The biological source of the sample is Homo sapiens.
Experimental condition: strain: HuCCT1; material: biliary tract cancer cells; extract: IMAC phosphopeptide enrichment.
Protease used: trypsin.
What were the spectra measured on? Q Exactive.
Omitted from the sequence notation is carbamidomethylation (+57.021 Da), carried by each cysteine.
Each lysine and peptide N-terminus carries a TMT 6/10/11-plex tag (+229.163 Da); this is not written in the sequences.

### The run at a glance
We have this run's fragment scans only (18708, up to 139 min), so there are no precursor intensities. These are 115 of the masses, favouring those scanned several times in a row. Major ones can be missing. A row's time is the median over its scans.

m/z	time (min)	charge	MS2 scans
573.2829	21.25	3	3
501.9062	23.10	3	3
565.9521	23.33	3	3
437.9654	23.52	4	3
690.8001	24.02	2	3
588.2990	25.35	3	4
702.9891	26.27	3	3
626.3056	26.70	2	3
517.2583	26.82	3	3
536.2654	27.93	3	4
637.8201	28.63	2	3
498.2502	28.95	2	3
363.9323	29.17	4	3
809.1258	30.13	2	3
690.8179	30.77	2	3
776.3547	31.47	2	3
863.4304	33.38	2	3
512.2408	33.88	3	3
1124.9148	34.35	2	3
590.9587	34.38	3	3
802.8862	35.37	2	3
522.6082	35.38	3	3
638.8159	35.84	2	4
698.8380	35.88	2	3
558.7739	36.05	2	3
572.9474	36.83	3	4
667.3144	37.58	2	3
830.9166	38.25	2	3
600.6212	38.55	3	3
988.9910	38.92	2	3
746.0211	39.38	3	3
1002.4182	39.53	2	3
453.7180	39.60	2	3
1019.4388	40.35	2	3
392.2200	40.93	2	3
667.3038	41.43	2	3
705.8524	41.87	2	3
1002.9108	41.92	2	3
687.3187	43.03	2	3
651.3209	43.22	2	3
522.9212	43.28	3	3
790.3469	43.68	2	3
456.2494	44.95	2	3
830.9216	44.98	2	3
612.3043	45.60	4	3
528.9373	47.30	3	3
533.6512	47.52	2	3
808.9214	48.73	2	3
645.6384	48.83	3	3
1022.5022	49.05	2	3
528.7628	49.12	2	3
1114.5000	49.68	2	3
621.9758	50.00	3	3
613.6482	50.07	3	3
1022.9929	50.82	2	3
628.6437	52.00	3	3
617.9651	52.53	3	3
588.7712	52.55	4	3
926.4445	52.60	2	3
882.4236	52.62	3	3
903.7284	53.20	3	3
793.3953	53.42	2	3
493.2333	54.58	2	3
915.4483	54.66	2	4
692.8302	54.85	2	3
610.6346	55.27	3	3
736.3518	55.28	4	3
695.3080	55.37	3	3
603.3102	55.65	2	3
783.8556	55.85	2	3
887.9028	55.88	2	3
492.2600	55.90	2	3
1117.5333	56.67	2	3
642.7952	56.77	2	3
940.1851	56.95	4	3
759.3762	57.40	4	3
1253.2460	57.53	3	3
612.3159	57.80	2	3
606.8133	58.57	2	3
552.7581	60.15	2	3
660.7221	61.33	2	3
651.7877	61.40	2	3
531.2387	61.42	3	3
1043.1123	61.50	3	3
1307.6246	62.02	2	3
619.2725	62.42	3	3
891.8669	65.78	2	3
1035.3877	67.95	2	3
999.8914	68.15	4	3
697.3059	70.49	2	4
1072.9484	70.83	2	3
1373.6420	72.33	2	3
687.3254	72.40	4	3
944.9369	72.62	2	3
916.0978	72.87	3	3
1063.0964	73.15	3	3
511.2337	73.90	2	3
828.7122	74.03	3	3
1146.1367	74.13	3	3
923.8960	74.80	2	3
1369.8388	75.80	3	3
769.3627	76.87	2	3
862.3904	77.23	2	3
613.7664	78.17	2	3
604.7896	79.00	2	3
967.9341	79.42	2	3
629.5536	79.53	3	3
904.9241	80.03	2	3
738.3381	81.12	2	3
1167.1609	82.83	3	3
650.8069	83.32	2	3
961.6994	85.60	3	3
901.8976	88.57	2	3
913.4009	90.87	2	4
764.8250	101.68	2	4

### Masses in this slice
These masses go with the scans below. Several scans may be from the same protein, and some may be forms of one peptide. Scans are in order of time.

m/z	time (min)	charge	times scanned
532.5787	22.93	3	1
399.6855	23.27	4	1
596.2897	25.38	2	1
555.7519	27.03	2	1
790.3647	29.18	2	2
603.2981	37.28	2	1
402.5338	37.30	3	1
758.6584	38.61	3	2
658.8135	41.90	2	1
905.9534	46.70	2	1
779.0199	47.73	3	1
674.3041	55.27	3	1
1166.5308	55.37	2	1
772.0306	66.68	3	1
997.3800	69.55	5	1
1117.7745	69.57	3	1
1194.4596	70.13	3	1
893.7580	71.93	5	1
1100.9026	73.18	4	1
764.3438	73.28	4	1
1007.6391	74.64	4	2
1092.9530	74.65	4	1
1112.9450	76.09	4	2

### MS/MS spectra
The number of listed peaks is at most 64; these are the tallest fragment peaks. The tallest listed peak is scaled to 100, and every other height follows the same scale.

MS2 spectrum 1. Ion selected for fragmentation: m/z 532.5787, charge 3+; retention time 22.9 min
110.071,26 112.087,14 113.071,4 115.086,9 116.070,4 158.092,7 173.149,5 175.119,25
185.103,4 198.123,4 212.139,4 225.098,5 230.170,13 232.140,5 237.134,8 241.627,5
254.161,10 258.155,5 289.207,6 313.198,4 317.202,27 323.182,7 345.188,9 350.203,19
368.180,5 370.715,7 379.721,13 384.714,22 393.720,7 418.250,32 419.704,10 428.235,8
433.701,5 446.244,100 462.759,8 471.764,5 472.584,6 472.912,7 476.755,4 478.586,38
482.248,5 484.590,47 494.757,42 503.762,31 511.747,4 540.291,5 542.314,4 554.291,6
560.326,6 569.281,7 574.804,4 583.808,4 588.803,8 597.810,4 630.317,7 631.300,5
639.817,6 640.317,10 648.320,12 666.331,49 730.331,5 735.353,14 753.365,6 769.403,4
Peak assignments: 175.119 = y1 +R, 730.331 = y6, 317.202 = b1 +S, 446.244 = b2 +E, 350.203 = b4²⁺ +PR, 433.701 = b5²⁺ +S[+79.9663], 158.092 = y1-NH3, 258.155 = y2-CH4SO, 345.188 = y3-CH4SO, 482.248 = y4-CH4SO, 569.281 = y5-CH4SO, 666.331 = y6-CH4SO, 428.235 = b2-H2O, 384.714 = b5-H3PO4²⁺, 476.755 = b7-H3PO4²⁺, 588.803 = b9-H3PO4²⁺, 289.207 = a1, 418.250 = a2, 110.071 = Imm-H, 112.087 = Imm-R-NH3, 230.170 = whole tag
Call: SEPRS[+79.9663]PSHSM[+15.9949]R
Estimated confidence: 95%

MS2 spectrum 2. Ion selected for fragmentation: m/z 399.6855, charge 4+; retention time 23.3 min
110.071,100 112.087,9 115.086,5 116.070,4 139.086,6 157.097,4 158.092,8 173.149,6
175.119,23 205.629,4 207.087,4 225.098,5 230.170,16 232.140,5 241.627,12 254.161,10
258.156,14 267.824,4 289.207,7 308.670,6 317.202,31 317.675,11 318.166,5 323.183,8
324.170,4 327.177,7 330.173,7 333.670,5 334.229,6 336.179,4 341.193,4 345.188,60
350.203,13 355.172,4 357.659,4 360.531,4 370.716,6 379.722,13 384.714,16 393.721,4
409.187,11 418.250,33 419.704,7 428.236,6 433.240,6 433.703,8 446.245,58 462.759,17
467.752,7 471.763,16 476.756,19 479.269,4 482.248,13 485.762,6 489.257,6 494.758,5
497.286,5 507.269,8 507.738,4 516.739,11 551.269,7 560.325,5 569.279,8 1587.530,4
Same neutral mass as scan 1, at another charge and at about the same time. The peaks in common include scan 1's b1, b2, b4²⁺, b5²⁺ and y1.
Peak assignments: 175.119 = y1 +R, 409.187 = y3 +SM[+15.9949], 317.202 = b1 +S, 446.245 = b2 +E, 350.203 = b4²⁺ +PR, 433.703 = b5²⁺ +S[+79.9663], 158.092 = y1-NH3, 258.156 = y2-CH4SO, 345.188 = y3-CH4SO, 482.248 = y4-CH4SO, 569.279 = y5-CH4SO, 428.236 = b2-H2O, 384.714 = b5-H3PO4²⁺, 433.240 = b6-H3PO4²⁺, 476.756 = b7-H3PO4²⁺, 516.739 = b7-H2O²⁺, 289.207 = a1, 418.250 = a2, 207.087 = SH-H2O internal, 225.098 = SH internal, 254.161 = PR internal, 110.071 = Imm-H, 112.087 = Imm-R-NH3, 230.170 = whole tag
Call: SEPRS[+79.9663]PSHSM[+15.9949]R
Estimated confidence: 95%

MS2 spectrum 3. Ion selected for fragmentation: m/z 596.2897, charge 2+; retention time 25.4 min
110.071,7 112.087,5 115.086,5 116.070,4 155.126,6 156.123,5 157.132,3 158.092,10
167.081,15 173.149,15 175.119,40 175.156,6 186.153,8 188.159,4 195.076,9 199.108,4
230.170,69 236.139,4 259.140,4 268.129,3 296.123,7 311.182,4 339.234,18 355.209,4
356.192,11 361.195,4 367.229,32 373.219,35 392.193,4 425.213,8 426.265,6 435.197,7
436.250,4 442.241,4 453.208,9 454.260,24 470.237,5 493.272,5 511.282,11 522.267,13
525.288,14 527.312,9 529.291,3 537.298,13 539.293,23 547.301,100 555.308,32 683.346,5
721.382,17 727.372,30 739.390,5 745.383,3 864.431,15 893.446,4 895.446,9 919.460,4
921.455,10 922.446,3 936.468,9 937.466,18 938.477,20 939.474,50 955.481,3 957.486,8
Peak assignments: 175.119 = y1 +R, 373.219 = y3 +PT, 367.229 = b1 +H, 454.260 = b2 +S, 555.308 = b3 +T, 158.092 = y1-NH3, 259.140 = y2-NH3, 355.209 = y3-H2O, 356.192 = y3-NH3, 442.241 = y4-H3PO4, 539.293 = y5-H3PO4, 727.372 = y7-H3PO4, 436.250 = b2-H2O, 537.298 = b3-H2O, 721.382 = b5-H3PO4, 361.195 = b5-H3PO4²⁺, 339.234 = a1, 426.265 = a2, 527.312 = a3, 547.301 = prec-H3PO4²⁺, 199.108 = TP internal, 110.071 = Imm-H, 112.087 = Imm-R-NH3, 230.170 = whole tag
Call: HSTPS[+79.9663]PTR
Estimated confidence: 99%

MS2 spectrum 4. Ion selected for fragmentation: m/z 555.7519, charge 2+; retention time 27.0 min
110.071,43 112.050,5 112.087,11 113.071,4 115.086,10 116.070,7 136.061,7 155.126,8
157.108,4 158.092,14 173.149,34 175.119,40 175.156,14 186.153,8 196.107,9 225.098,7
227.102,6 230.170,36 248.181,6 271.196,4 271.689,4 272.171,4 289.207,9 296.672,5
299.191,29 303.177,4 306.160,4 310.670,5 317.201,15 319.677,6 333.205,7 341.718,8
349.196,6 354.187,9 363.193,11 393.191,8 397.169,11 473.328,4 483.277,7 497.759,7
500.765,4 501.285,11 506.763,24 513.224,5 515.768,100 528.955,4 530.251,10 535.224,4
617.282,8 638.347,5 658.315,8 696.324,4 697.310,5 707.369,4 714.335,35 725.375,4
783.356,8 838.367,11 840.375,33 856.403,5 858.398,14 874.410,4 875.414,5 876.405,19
Peak assignments: 175.119 = y1 +R, 306.160 = y2 +M, 393.191 = y3 +S, 530.251 = y4 +H, 617.282 = y5 +S, 714.335 = y6 +P, 397.169 = b1 +S[+79.9663], 157.108 = y1-H2O, 158.092 = y1-NH3, 513.224 = y4-NH3, 696.324 = y6-H2O, 697.310 = y6-NH3, 483.277 = b3-H3PO4, 310.670 = b4-H3PO4²⁺, 707.369 = b5-H3PO4, 354.187 = b5-H3PO4²⁺, 506.763 = prec-H3PO4²⁺, 110.071 = Imm-H, 112.087 = Imm-R-NH3, 230.170 = whole tag
Call: S[+79.9663]PSHSMR
Estimated confidence: 99%

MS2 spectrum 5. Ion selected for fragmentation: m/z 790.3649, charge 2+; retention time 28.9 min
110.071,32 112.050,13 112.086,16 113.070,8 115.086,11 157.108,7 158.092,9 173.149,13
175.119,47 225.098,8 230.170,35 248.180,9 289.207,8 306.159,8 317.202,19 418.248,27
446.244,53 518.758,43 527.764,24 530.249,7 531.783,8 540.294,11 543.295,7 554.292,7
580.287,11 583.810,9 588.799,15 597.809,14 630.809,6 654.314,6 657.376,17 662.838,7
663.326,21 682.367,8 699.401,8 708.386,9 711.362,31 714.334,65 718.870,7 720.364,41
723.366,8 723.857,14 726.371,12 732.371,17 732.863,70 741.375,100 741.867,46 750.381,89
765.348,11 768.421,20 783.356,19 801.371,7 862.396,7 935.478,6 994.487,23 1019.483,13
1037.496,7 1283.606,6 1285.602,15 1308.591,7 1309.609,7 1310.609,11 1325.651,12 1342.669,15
Compared with scan 2, this peptide measures about 16.00 Da lighter. Recurring here: scan 2's b1, b2 and y1.
Peak assignments: 175.119 = y1 +R, 306.159 = y2 +M, 530.249 = y4 +HS, 714.334 = y6 +PS, 317.202 = b1 +S, 446.244 = b2 +E, 543.295 = b3 +P, 699.401 = b4 +R, 157.108 = y1-H2O, 158.092 = y1-NH3, 783.356 = y7-H3PO4, 518.758 = y9-H3PO4²⁺, 682.367 = b4-NH3, 768.421 = b5-H3PO4, 588.799 = b9-H3PO4²⁺, 289.207 = a1, 418.248 = a2, 741.375 = prec-H3PO4²⁺, 110.071 = Imm-H, 112.086 = Imm-R-NH3, 230.170 = whole tag
Call: SEPRS[+79.9663]PSHSMR
Estimated confidence: 99%

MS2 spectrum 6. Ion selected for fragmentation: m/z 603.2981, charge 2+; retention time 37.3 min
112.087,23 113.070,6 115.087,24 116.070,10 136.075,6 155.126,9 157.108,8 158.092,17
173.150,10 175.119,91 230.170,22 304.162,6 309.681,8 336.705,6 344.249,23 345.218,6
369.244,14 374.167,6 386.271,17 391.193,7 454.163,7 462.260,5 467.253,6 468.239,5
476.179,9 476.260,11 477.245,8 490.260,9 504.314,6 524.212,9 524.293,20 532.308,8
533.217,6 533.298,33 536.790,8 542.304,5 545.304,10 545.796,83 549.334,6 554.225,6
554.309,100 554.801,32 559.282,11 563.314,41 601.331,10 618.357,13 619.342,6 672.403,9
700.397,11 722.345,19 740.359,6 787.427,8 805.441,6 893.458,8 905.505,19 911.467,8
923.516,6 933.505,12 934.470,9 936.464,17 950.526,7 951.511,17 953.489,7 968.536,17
Peak assignments: 175.119 = y1 +R, 304.162 = y2 +E, 391.193 = y3 +S, 490.260 = y4 +V, 386.271 = b1 +R, 549.334 = b2 +Y, 157.108 = y1-H2O, 158.092 = y1-NH3, 374.167 = y3-NH3, 559.282 = y5-H3PO4, 722.345 = y6-H3PO4, 532.308 = b2-NH3, 618.357 = b3-H3PO4, 933.505 = b6-H3PO4, 467.253 = b6-H3PO4²⁺, 554.309 = prec-H3PO4²⁺, 112.087 = Imm-R-NH3, 136.075 = Imm-Y, 230.170 = whole tag
Call: RYS[+79.9663]VSER
Estimated confidence: 99%

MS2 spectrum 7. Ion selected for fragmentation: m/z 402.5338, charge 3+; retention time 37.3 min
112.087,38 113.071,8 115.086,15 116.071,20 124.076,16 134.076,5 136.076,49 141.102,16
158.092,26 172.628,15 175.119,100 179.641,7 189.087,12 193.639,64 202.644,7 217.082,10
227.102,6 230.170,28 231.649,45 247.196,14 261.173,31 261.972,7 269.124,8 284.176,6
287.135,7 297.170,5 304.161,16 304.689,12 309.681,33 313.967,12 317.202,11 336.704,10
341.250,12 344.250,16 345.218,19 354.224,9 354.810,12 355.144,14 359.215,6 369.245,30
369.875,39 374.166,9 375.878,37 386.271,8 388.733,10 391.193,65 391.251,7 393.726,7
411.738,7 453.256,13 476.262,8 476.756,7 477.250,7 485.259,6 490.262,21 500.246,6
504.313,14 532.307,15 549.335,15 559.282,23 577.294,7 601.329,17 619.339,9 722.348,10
The same neutral mass as scan 6, at another charge and at about the same time. The peaks in common include scan 6's b1, b2, y1, y2, y3 and y4.
Peak assignments: 175.119 = y1 +R, 304.161 = y2 +E, 391.193 = y3 +S, 490.262 = y4 +V, 386.271 = b1 +R, 193.639 = b1²⁺, 549.335 = b2 +Y, 158.092 = y1-NH3, 287.135 = y2-NH3, 374.166 = y3-NH3, 559.282 = y5-H3PO4, 722.348 = y6-H3PO4, 532.307 = b2-NH3, 309.681 = b3-H3PO4²⁺, 359.215 = b4-H3PO4²⁺, 369.875 = prec-H3PO4³⁺, 189.087 = SE-CO internal, 217.082 = SE internal, 112.087 = Imm-R-NH3, 136.076 = Imm-Y, 230.170 = whole tag
Call: RYS[+79.9663]VSER
Estimated confidence: 99%

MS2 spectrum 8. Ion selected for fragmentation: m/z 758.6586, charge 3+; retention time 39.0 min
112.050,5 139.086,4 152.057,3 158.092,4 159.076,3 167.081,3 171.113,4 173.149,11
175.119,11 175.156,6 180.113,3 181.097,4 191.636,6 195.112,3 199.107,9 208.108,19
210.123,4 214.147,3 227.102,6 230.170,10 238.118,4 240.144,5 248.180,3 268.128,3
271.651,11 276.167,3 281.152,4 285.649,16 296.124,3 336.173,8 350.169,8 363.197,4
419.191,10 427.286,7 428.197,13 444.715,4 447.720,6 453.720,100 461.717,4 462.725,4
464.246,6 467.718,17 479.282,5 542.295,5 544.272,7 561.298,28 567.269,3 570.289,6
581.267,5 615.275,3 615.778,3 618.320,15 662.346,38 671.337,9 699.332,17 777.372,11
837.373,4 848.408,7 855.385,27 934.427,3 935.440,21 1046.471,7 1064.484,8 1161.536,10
Peak assignments: no ion series assigned
Call: unidentified

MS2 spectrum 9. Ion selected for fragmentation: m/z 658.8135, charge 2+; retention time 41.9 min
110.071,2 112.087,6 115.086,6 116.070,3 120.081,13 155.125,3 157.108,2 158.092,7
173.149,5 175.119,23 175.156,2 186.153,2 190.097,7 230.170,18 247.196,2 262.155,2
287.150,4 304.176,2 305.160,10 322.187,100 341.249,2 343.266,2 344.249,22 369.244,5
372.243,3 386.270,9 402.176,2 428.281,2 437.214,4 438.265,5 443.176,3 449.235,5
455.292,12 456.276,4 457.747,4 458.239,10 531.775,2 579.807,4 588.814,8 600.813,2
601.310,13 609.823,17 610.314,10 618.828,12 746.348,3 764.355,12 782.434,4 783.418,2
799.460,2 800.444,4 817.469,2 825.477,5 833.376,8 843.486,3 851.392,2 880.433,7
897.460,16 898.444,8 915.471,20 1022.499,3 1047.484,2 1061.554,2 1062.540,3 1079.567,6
Peak assignments: 175.119 = y1 +R, 322.187 = y2 +F, 437.214 = y3 +D, 764.355 = y6 +PTE, 386.270 = b1 +R, 157.108 = y1-H2O, 158.092 = y1-NH3, 304.176 = y2-H2O, 305.160 = y2-NH3, 746.348 = y6-H2O, 833.376 = y7-H3PO4, 455.292 = b2-H3PO4, 782.434 = b5-H3PO4, 897.460 = b6-H3PO4, 449.235 = b6-H3PO4²⁺, 609.823 = prec-H3PO4²⁺, 443.176 = PTED internal, 112.087 = Imm-R-NH3, 120.081 = Imm-F, 230.170 = whole tag
Call: RS[+79.9663]PTEDFR
Estimated confidence: 95%

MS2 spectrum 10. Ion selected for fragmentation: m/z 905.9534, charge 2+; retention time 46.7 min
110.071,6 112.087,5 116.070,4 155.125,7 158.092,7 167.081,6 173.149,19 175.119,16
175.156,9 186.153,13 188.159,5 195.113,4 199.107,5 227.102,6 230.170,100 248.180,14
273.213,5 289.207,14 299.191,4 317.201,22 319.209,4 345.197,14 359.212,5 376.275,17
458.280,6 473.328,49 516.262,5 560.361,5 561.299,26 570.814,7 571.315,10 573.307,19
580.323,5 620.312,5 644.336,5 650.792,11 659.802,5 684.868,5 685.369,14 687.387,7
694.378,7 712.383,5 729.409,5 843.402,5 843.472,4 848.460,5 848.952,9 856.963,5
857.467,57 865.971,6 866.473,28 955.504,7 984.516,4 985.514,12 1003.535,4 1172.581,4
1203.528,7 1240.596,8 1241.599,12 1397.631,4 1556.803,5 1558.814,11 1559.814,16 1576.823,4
Peak assignments: 376.275 = y1 +K, 473.328 = y2 +P, 560.361 = y3 +S, 345.197 = b1 +D, 458.280 = b2 +L, 573.307 = b3 +D, 729.409 = b4 +R, 955.504 = b6 +PE, 984.516 = y7-H3PO4, 570.814 = y8-H3PO4²⁺, 684.868 = y10-H3PO4²⁺, 712.383 = b4-NH3, 1240.596 = b9-H3PO4, 317.201 = a1, 856.963 = prec-H3PO4²⁺, 112.087 = Imm-R-NH3, 230.170 = whole tag, 1241.599 = b9-H3PO4 iso1
Call: DLDRPES[+79.9663]Q[+0.9840]SPK
Estimated confidence: 90%

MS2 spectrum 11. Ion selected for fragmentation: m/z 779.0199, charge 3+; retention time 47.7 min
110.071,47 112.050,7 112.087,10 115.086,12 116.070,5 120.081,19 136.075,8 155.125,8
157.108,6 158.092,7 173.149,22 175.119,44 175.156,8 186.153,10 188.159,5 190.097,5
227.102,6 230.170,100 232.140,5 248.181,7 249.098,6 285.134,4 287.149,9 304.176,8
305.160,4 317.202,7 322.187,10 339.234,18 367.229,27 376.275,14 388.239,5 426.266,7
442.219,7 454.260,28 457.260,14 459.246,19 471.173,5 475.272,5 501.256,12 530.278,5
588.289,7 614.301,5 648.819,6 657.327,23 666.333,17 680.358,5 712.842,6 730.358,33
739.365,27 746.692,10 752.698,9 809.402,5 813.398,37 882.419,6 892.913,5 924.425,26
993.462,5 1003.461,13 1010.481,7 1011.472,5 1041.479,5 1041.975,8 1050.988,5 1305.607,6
Peak assignments: 175.119 = y1 +R, 322.187 = y2 +F, 459.246 = y3 +H, 588.289 = y4 +E, 813.398 = y6 +PQ, 367.229 = b1 +H, 454.260 = b2 +S, 680.358 = b4 +PE, 809.402 = b5 +E, 924.425 = b6 +D, 614.301 = b8²⁺ +FR, 157.108 = y1-H2O, 158.092 = y1-NH3, 304.176 = y2-H2O, 305.160 = y2-NH3, 442.219 = y3-NH3, 882.419 = y7-H3PO4, 1010.481 = y8-H3PO4, 657.327 = y10-H3PO4²⁺, 712.842 = b10-H3PO4²⁺, 339.234 = a1, 426.266 = a2, 227.102 = PE internal, 285.134 = HF internal, 471.173 = PEED internal, 110.071 = Imm-H, 112.087 = Imm-R-NH3, 120.081 = Imm-F, 230.170 = whole tag
Call: HSPEEDFRQS[+79.9663]PQEHFR
Estimated confidence: 99%

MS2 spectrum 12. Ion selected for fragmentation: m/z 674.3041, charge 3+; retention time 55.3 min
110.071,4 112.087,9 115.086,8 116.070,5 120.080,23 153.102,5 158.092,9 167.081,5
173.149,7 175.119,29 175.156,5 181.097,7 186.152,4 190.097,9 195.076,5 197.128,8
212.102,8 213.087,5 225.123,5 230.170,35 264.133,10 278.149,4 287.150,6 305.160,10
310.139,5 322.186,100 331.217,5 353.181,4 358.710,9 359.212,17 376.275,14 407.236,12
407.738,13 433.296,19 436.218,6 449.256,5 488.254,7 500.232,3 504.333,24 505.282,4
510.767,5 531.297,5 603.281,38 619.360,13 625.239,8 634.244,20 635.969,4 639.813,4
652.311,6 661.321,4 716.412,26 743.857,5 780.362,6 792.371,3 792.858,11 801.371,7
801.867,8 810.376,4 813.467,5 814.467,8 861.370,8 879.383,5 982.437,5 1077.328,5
Peak assignments: 175.119 = y1 +R, 322.186 = y2 +F, 359.212 = b1 +E, 488.254 = b2 +E, 603.281 = b3 +D, 158.092 = y1-NH3, 305.160 = y2-NH3, 861.370 = y7-H3PO4, 743.857 = b10-H3PO4²⁺, 801.371 = b11-H3PO4²⁺, 331.217 = a1, 112.087 = Imm-R-NH3, 120.080 = Imm-F, 230.170 = whole tag, 801.867 = b11-H3PO4²⁺ iso1
Call: EEDFRRPS[+79.9663]EEDFR
Estimated confidence: 99%

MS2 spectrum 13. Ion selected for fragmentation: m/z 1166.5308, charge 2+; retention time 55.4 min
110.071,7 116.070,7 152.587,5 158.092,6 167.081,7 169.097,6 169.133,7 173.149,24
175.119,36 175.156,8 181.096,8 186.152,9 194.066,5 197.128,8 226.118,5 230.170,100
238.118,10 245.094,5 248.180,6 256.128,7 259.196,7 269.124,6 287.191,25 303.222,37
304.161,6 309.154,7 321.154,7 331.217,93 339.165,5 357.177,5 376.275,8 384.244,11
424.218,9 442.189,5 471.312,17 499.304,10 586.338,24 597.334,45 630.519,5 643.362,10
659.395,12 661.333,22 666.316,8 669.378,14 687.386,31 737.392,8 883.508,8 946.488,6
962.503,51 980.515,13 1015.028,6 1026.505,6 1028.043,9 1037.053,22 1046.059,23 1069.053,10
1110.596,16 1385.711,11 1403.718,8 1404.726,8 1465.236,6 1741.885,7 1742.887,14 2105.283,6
Peak assignments: 175.119 = y1 +R, 304.161 = y2 +E, 661.333 = y5 +PM[+15.9949]I, 331.217 = b1 +T, 499.304 = b3 +PA, 586.338 = b4 +S, 687.386 = b5 +T, 883.508 = b7 +PV, 158.092 = y1-NH3, 597.334 = y5-CH4SO, 1026.505 = y9-H3PO4, 669.378 = b5-H2O, 1110.596 = b10-H3PO4, 303.222 = a1, 471.312 = a3, 659.395 = a5, 238.118 = PAS-H2O internal, 256.128 = PAS internal, 357.177 = PAST internal, 230.170 = whole tag
Call: TPASTPVSGT[+79.9663]PQAS[+79.9663]PM[+15.9949]IER
Estimated confidence: 70%
Not ruled out: TPASTPVS[+79.9663]GTPQAS[+79.9663]PM[+15.9949]IER 25%
These differ only in where the modification sits.

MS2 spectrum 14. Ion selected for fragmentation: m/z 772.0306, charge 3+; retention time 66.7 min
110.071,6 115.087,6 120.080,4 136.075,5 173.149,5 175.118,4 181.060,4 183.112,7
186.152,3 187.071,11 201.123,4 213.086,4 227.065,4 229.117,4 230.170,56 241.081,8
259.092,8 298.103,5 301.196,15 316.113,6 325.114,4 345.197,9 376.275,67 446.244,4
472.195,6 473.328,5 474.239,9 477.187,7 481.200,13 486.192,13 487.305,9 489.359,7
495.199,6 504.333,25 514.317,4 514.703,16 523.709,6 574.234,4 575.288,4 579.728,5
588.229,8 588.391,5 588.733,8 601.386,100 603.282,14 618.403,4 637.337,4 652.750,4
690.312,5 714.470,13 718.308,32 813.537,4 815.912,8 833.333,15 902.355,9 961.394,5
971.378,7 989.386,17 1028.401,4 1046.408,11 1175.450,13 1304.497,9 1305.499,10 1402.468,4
Peak assignments: 376.275 = y1 +K, 504.333 = y2 +Q, 601.386 = y3 +P, 301.196 = y3²⁺, 714.470 = y4 +I, 813.537 = y5 +V, 345.197 = b1 +D, 474.239 = b2 +E, 603.282 = b3 +E, 718.308 = b4 +D, 833.333 = b5 +D, 1402.468 = b10, 487.305 = y2-NH3, 902.355 = b6-H3PO4, 989.386 = b7-H3PO4, 1046.408 = b8-H3PO4, 1175.450 = b9-H3PO4, 1304.497 = b10-H3PO4, 446.244 = a2, 575.288 = a3, 690.312 = a4, 187.071 = GE internal, 201.123 = EV-CO internal, 229.117 = EV internal, 241.081 = EE-H2O internal, 259.092 = EE internal, 298.103 = GEE-H2O internal, 316.113 = GEE internal, 230.170 = whole tag, 1305.499 = b10-H3PO4 iso1
Call: DEEDDS[+79.9663]SGEEVVIPQK
Estimated confidence: 80%
Not ruled out: DEEDDSS[+79.9663]GEEVVIPQK 20%
These differ only in where the modification sits.

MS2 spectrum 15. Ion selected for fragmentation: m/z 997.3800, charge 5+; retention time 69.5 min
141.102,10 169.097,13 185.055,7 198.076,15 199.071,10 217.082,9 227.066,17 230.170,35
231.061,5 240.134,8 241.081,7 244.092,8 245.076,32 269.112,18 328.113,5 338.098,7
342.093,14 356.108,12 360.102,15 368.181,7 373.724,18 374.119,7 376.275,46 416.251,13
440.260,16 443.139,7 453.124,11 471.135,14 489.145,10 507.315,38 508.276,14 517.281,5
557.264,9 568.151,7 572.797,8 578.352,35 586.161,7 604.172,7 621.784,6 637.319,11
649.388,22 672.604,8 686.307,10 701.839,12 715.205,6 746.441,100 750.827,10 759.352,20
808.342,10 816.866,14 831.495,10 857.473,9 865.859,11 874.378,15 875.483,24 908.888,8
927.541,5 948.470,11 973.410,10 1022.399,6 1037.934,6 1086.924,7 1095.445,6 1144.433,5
Peak assignments: 376.275 = y1 +K, 507.315 = y2 +M, 578.352 = y3 +A, 649.388 = y4 +A, 831.495 = b3 +KED, 416.251 = b3²⁺, 557.264 = b5²⁺ +S[+79.9663]D, 621.784 = b6²⁺ +E, 686.307 = b7²⁺ +E, 750.827 = b8²⁺ +E, 808.342 = b9²⁺ +D, 865.859 = b10²⁺ +D, 508.276 = b5-H3PO4²⁺, 572.797 = b6-H3PO4²⁺, 637.319 = b7-H3PO4²⁺, 701.839 = b8-H3PO4²⁺, 759.352 = b9-H3PO4²⁺, 816.866 = b10-H3PO4²⁺, 874.378 = b11-H3PO4²⁺, 1022.399 = b13-H3PO4²⁺, 1086.924 = b14-H3PO4²⁺, 1144.433 = b15-H3PO4²⁺, 342.093 = EDD-H2O internal, 356.108 = DEE-H2O internal, 360.102 = EDD internal, 374.119 = DEE internal, 489.145 = EEDD internal, 230.170 = whole tag
Call: KEDS[+79.9663]DEEEDDDS[+79.9663]EEDEEDDEDEDEDEDEIEP[+15.9949]AAMK
Estimated confidence: 90%

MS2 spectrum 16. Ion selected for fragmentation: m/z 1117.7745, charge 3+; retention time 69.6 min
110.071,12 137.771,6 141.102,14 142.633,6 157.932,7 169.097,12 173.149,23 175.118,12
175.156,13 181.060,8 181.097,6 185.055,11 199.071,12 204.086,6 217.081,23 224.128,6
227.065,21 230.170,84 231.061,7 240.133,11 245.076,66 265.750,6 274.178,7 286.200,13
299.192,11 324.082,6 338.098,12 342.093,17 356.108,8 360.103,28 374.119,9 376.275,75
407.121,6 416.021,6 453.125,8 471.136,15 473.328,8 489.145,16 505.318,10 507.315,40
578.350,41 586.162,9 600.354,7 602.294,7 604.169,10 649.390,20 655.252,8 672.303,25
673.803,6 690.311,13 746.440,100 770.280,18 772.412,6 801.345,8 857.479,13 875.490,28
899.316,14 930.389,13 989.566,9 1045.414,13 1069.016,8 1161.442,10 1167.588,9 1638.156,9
Against scan 15, the neutral mass is about 1631.56 Da lighter. Recurring here: scan 15's y1, y2, y3 and y4.
Peak assignments: 376.275 = y1 +K, 507.315 = y2 +M, 578.350 = y3 +A, 649.390 = y4 +A, 746.440 = y5 +P, 875.490 = y6 +E, 655.252 = b3 +S[+79.9663]EE, 770.280 = b4 +D, 899.316 = b5 +E, 857.479 = y6-H2O, 672.303 = b4-H3PO4, 801.345 = b5-H3PO4, 930.389 = b6-H3PO4, 1045.414 = b7-H3PO4, 240.133 = PAA internal, 342.093 = EDD-H2O internal, 356.108 = EED-H2O internal, 360.103 = EDD internal, 374.119 = EED internal, 489.145 = DEED internal, 230.170 = whole tag
Call: S[+79.9663]EEDEEDDEDEDEDEDEIEPAAMK
Estimated confidence: 90%

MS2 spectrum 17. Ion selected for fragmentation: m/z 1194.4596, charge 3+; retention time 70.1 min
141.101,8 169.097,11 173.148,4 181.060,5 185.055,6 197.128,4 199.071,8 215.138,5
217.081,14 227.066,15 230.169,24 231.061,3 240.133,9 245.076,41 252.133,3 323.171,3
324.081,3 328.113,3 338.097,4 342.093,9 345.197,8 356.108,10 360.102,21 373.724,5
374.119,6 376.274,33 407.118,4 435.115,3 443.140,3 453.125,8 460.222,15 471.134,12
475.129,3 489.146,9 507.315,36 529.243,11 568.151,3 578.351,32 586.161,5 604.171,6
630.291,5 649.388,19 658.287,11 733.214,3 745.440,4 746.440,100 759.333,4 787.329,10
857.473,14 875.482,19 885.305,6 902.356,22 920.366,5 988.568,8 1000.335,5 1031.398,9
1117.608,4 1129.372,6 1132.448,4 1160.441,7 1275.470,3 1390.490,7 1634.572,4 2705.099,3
Relative to scan 16, this peptide measures about 230.06 Da heavier. The peaks in common include scan 16's y1, y2, y3, y4, y5 and y6. Moved by the same mass: scan 16's b3 to 885.305 (b5 here), b4 to 1000.335 (b6 here), b5 to 1129.372 (b7 here).
Peak assignments: 376.274 = y1 +K, 507.315 = y2 +M, 578.351 = y3 +A, 649.388 = y4 +A, 746.440 = y5 +P, 373.724 = y5²⁺, 875.482 = y6 +E, 988.568 = y7 +I, 1117.608 = y8 +E, 345.197 = b1 +D, 460.222 = b2 +D, 885.305 = b5 +S[+79.9663]EE, 1000.335 = b6 +D, 1129.372 = b7 +E, 857.473 = y6-H2O, 529.243 = b3-H3PO4, 658.287 = b4-H3PO4, 787.329 = b5-H3PO4, 902.356 = b6-H3PO4, 1031.398 = b7-H3PO4, 1160.441 = b8-H3PO4, 1275.470 = b9-H3PO4, 1390.490 = b10-H3PO4, 1634.572 = b12-H3PO4, 141.101 = PA-CO internal, 169.097 = PA internal, 217.081 = ED-CO internal, 227.066 = ED-H2O internal, 231.061 = DD internal, 240.133 = PAA internal, 245.076 = ED internal, 342.093 = EDD-H2O internal, 356.108 = EED-H2O internal, 360.102 = EDD internal, 374.119 = EED internal, 475.129 = DDED internal, 489.146 = DEED internal, 230.169 = whole tag
Call: DDS[+79.9663]EEDEEDDEDEDEDEDEIEPAAMK
Estimated confidence: 99%

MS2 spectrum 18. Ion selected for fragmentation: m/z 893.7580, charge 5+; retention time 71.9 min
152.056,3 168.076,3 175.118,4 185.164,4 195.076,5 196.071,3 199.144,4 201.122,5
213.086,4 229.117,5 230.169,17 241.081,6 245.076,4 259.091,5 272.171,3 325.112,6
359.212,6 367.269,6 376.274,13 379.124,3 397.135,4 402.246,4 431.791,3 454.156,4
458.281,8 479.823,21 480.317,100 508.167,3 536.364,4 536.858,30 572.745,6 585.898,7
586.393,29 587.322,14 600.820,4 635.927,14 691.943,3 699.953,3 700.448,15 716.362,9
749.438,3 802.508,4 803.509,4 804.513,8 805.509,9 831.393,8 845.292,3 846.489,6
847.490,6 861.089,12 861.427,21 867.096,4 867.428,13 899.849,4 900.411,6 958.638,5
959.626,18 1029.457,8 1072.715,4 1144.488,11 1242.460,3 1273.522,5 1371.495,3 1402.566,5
Peak assignments: 376.274 = y1 +K, 367.269 = y2²⁺ +K, 958.638 = y4 +PQ, 479.823 = y4²⁺, 536.364 = y5²⁺ +I, 585.898 = y6²⁺ +V, 699.953 = y8²⁺ +EV, 359.212 = b1 +E, 458.281 = b2 +V, 587.322 = b3 +E, 716.362 = b4 +E, 831.393 = b5 +D, 1242.460 = b8 +S[+79.9663]ED, 1371.495 = b9 +E, 900.411 = b6-H3PO4, 1029.457 = b7-H3PO4, 1144.488 = b8-H3PO4, 1273.522 = b9-H3PO4, 1402.566 = b10-H3PO4, 230.169 = whole tag
Call: EVEEDS[+79.9663]EDEEM[+15.9949]S[+79.9663]EDEEDDS[+79.9663]S[+79.9663]GEEVVIPQKK
Estimated confidence: 98%

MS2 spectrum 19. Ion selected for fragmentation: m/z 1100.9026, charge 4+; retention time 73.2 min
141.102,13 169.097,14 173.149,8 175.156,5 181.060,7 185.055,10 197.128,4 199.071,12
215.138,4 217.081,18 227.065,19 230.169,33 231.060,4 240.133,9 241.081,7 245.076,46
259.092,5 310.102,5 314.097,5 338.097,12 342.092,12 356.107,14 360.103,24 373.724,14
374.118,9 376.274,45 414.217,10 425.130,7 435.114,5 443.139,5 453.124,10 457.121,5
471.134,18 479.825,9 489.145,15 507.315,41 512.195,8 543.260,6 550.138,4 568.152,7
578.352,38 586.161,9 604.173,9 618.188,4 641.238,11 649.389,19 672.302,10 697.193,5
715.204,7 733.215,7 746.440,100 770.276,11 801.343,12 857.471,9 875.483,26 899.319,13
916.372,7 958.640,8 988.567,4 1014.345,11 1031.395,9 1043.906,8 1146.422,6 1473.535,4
Relative to scan 17, this peptide measures about 819.22 Da heavier. Recurring here: that scan's y1, y2, y3, y4, y5, y5²⁺, y6 and y7.
Peak assignments: 376.274 = y1 +K, 507.315 = y2 +M, 578.352 = y3 +A, 649.389 = y4 +A, 746.440 = y5 +P, 373.724 = y5²⁺, 875.483 = y6 +E, 988.567 = y7 +I, 512.195 = b2 +DS[+79.9663], 1014.345 = b6, 857.471 = y6-H2O, 414.217 = b2-H3PO4, 916.372 = b6-H3PO4, 1031.395 = b7-H3PO4, 1146.422 = b8-H3PO4, 141.102 = PA-CO internal, 169.097 = PA internal, 199.071 = SE-H2O internal, 217.081 = SE internal, 227.065 = DE-H2O internal, 231.060 = DD internal, 240.133 = PAA internal, 241.081 = EE-H2O internal, 245.076 = DE internal, 259.092 = EE internal, 342.092 = EDD-H2O internal, 356.107 = DEE-H2O internal, 360.103 = EDD internal, 374.118 = DEE internal, 489.145 = EEDD internal, 230.169 = whole tag
Call: DS[+79.9663]DEEEDDDSEEDEEDDEDEDEDEDEIEPAAMK
Estimated confidence: 90%

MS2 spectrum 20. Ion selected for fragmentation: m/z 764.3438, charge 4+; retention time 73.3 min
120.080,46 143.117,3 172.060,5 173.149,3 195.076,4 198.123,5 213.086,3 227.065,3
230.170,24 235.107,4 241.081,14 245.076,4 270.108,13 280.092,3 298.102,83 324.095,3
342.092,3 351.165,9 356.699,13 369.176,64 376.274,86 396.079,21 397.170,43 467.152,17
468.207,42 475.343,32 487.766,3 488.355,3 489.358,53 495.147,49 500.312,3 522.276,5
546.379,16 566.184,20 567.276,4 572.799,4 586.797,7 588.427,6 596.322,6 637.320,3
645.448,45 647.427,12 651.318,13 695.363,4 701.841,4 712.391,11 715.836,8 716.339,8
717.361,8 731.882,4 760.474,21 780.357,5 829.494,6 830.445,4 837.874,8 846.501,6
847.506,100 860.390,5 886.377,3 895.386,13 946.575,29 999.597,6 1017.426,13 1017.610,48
Peak assignments: 376.274 = y1 +K, 475.343 = y2 +V, 546.379 = y3 +A, 647.427 = y4 +T, 500.312 = b2 +NR, 712.391 = b4 +PD, 356.699 = b4²⁺, 487.766 = b6²⁺ +YV, 695.363 = b4-NH3, 522.276 = b7-H3PO4²⁺, 586.797 = b8-H3PO4²⁺, 651.318 = b9-H3PO4²⁺, 715.836 = b10-H3PO4²⁺, 780.357 = b11-H3PO4²⁺, 837.874 = b12-H3PO4²⁺, 895.386 = b13-H3PO4²⁺, 1017.426 = b15-H3PO4²⁺, 120.080 = Imm-F, 230.170 = whole tag, 716.339 = b10-H3PO4²⁺ iso1
Call: NRPDYVS[+79.9663]EEEEDDEDFETAVK
Estimated confidence: 99%

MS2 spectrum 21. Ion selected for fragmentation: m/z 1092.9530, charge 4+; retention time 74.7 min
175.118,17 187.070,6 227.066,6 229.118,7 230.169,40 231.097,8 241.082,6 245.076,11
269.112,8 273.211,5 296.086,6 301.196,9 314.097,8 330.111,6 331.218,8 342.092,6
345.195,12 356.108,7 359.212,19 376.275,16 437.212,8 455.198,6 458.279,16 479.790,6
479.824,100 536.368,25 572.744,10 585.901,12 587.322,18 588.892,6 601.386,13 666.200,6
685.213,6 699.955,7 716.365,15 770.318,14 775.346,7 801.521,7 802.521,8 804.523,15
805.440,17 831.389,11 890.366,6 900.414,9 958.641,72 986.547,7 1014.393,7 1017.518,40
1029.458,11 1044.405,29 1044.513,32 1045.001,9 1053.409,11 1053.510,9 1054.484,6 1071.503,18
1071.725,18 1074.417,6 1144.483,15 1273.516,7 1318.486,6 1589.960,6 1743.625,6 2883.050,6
Peak assignments: 376.275 = y1 +K, 958.641 = y4 +PQK, 479.824 = y4²⁺, 1071.725 = y5 +I, 536.368 = y5²⁺, 585.901 = y6²⁺ +V, 699.955 = y8²⁺ +EV, 359.212 = b1 +E, 458.279 = b2 +V, 587.322 = b3 +E, 716.365 = b4 +E, 831.389 = b5 +D, 900.414 = b6-H3PO4, 1029.458 = b7-H3PO4, 1144.483 = b8-H3PO4, 1273.516 = b9-H3PO4, 331.218 = a1, 187.070 = GE internal, 227.066 = ED-H2O internal, 229.118 = VE internal, 245.076 = ED internal, 230.169 = whole tag
Call: EVEEDS[+79.9663]EDEEMS[+79.9663]EDEEDDS[+79.9663]SGEEVVIPQKK
Estimated confidence: 35%
Not ruled out: EVEEDS[+79.9663]EDEEMS[+79.9663]EDEEDDSS[+79.9663]GEEVVIPQKK 30%; EVEEDS[+79.9663]EDEEMSEDEEDDS[+79.9663]S[+79.9663]GEEVVIPQKK 25%
These differ only in where the modification sits.

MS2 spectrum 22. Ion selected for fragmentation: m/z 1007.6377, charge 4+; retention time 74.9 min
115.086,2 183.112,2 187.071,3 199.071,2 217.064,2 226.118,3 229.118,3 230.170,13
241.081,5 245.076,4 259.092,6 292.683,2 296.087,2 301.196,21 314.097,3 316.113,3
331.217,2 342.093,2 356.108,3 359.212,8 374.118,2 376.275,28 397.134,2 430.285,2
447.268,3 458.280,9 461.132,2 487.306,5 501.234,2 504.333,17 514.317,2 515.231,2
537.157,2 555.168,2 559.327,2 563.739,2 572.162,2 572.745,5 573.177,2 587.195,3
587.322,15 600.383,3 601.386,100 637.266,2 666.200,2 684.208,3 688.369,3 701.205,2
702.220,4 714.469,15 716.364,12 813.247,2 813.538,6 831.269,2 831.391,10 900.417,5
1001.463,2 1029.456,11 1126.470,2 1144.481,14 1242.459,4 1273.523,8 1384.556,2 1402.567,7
Peak assignments: 376.275 = y1 +K, 504.333 = y2 +Q, 601.386 = y3 +P, 301.196 = y3²⁺, 714.469 = y4 +I, 813.538 = y5 +V, 359.212 = b1 +E, 458.280 = b2 +V, 587.322 = b3 +E, 716.364 = b4 +E, 831.391 = b5 +D, 1242.459 = b8 +S[+79.9663]ED, 487.306 = y2-NH3, 292.683 = y3-NH3²⁺, 900.417 = b6-H3PO4, 1029.456 = b7-H3PO4, 1144.481 = b8-H3PO4, 1273.523 = b9-H3PO4, 1402.567 = b10-H3PO4, 331.217 = a1, 430.285 = a2, 559.327 = a3, 688.369 = a4, 187.071 = GE internal, 226.118 = PQ internal, 229.118 = VE internal, 241.081 = EE-H2O internal, 245.076 = ED internal, 259.092 = EE internal, 316.113 = GEE internal, 356.108 = EED-H2O internal, 374.118 = EED internal, 230.170 = whole tag
Call: EVEEDS[+79.9663]EDEEM[+15.9949]S[+79.9663]EDEEDDS[+79.9663]SGEEVVIPQK
Estimated confidence: 35%
Not ruled out: EVEEDS[+79.9663]EDEEM[+15.9949]S[+79.9663]EDEEDDSS[+79.9663]GEEVVIPQK 35%; EVEEDS[+79.9663]EDEEM[+15.9949]SEDEEDDS[+79.9663]S[+79.9663]GEEVVIPQK 30%
These differ only in where the modification sits.

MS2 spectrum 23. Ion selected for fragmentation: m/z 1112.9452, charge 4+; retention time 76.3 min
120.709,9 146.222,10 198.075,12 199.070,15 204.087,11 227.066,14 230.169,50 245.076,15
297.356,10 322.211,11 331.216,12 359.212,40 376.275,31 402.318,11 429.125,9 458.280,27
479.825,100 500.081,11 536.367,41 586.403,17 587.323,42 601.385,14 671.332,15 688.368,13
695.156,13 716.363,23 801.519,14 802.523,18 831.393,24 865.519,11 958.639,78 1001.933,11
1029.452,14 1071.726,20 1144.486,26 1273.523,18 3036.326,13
Compared with scan 18, the neutral mass is about 16.00 Da lighter. Recurring here: scan 18's b2, b3, b4, b5, y1, y4, y4²⁺ and y5²⁺.
Peak assignments: 376.275 = y1 +K, 958.639 = y4 +PQK, 479.825 = y4²⁺, 1071.726 = y5 +I, 536.367 = y5²⁺, 359.212 = b1 +E, 458.280 = b2 +V, 587.323 = b3 +E, 716.363 = b4 +E, 831.393 = b5 +D, 1029.452 = b7-H3PO4, 1144.486 = b8-H3PO4, 1273.523 = b9-H3PO4, 331.216 = a1, 688.368 = a4, 227.066 = ED-H2O internal, 245.076 = ED internal, 230.169 = whole tag
Call: EVEEDS[+79.9663]EDEEMS[+79.9663]EDEEDDS[+79.9663]S[+79.9663]GEEVVIPQKK
Estimated confidence: 85%

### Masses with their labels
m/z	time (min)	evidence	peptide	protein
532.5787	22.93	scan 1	SEPRS[+79.9663]PSHSM[+15.9949]R	KMT2A
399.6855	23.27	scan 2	SEPRS[+79.9663]PSHSM[+15.9949]R	KMT2A
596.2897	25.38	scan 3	HSTPS[+79.9663]PTR	RANBP2
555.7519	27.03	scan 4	S[+79.9663]PSHSMR	KMT2A
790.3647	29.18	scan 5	SEPRS[+79.9663]PSHSMR	KMT2A
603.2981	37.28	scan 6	RYS[+79.9663]VSER	KMT2A (or a close relative)
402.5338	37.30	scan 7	RYS[+79.9663]VSER	KMT2A (or a close relative)
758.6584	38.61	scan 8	not assigned	-
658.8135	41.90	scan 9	RS[+79.9663]PTEDFR	RBM12B
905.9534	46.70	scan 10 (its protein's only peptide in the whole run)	DLDRPES[+79.9663]Q[+0.9840]SPK	GTF3C2 (rests on one peptide)
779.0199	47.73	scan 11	HSPEEDFRQS[+79.9663]PQEHFR	RBM12B
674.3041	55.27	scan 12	EEDFRRPS[+79.9663]EEDFR	RBM12B
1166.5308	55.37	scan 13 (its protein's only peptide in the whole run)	TPASTPVSGT[+79.9663]PQAS[+79.9663]PM[+15.9949]IER (site uncertain)	BAIAP2L1 (rests on one peptide)
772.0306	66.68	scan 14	DEEDDS[+79.9663]SGEEVVIPQK (site uncertain)	NCL
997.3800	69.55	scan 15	KEDS[+79.9663]DEEEDDDS[+79.9663]EEDEEDDEDEDEDEDEIEP[+15.9949]AAMK	NCL
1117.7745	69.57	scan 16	S[+79.9663]EEDEEDDEDEDEDEDEIEPAAMK	NCL
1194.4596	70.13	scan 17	DDS[+79.9663]EEDEEDDEDEDEDEDEIEPAAMK	NCL
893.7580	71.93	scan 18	EVEEDS[+79.9663]EDEEM[+15.9949]S[+79.9663]EDEEDDS[+79.9663]S[+79.9663]GEEVVIPQKK	NCL
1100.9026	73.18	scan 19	DS[+79.9663]DEEEDDDSEEDEEDDEDEDEDEDEIEPAAMK	NCL
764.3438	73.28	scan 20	NRPDYVS[+79.9663]EEEEDDEDFETAVK	RANBP2
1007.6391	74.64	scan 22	EVEEDS[+79.9663]EDEEM[+15.9949]S[+79.9663]EDEEDDS[+79.9663]SGEEVVIPQK (site uncertain)	NCL
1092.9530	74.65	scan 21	EVEEDS[+79.9663]EDEEMS[+79.9663]EDEEDDS[+79.9663]SGEEVVIPQKK (site uncertain)	NCL
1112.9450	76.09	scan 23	EVEEDS[+79.9663]EDEEMS[+79.9663]EDEEDDS[+79.9663]S[+79.9663]GEEVVIPQKK	NCL

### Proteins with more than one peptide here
- Scans 1, 2, 4, 5, 6 and 7: 3 peptides of Histone-lysine N-methyltransferase 2A (KMT2A, Q03164). These scans cover residues 530-536 and 746-756 of its 3969 residues. 1 of the peptides could also come from a close relative.
- Scans 3 and 20: 2 peptides of E3 SUMO-protein ligase RanBP2 (RANBP2, P49792). These scans cover residues 777-784 and 2662-2682 of its 3224 residues.
- Scans 9, 11 and 12: 3 peptides of RNA-binding protein 12B (RBM12B, Q8IXT5). These scans cover residues 584-596, 637-644 and 709-724 of its 1001 residues.
- Scans 14, 15, 16, 17, 18, 19, 21, 22 and 23: 7 peptides of Nucleolin (NCL, P19338). These scans cover residues 23-52 and 142-176 of its 710 residues.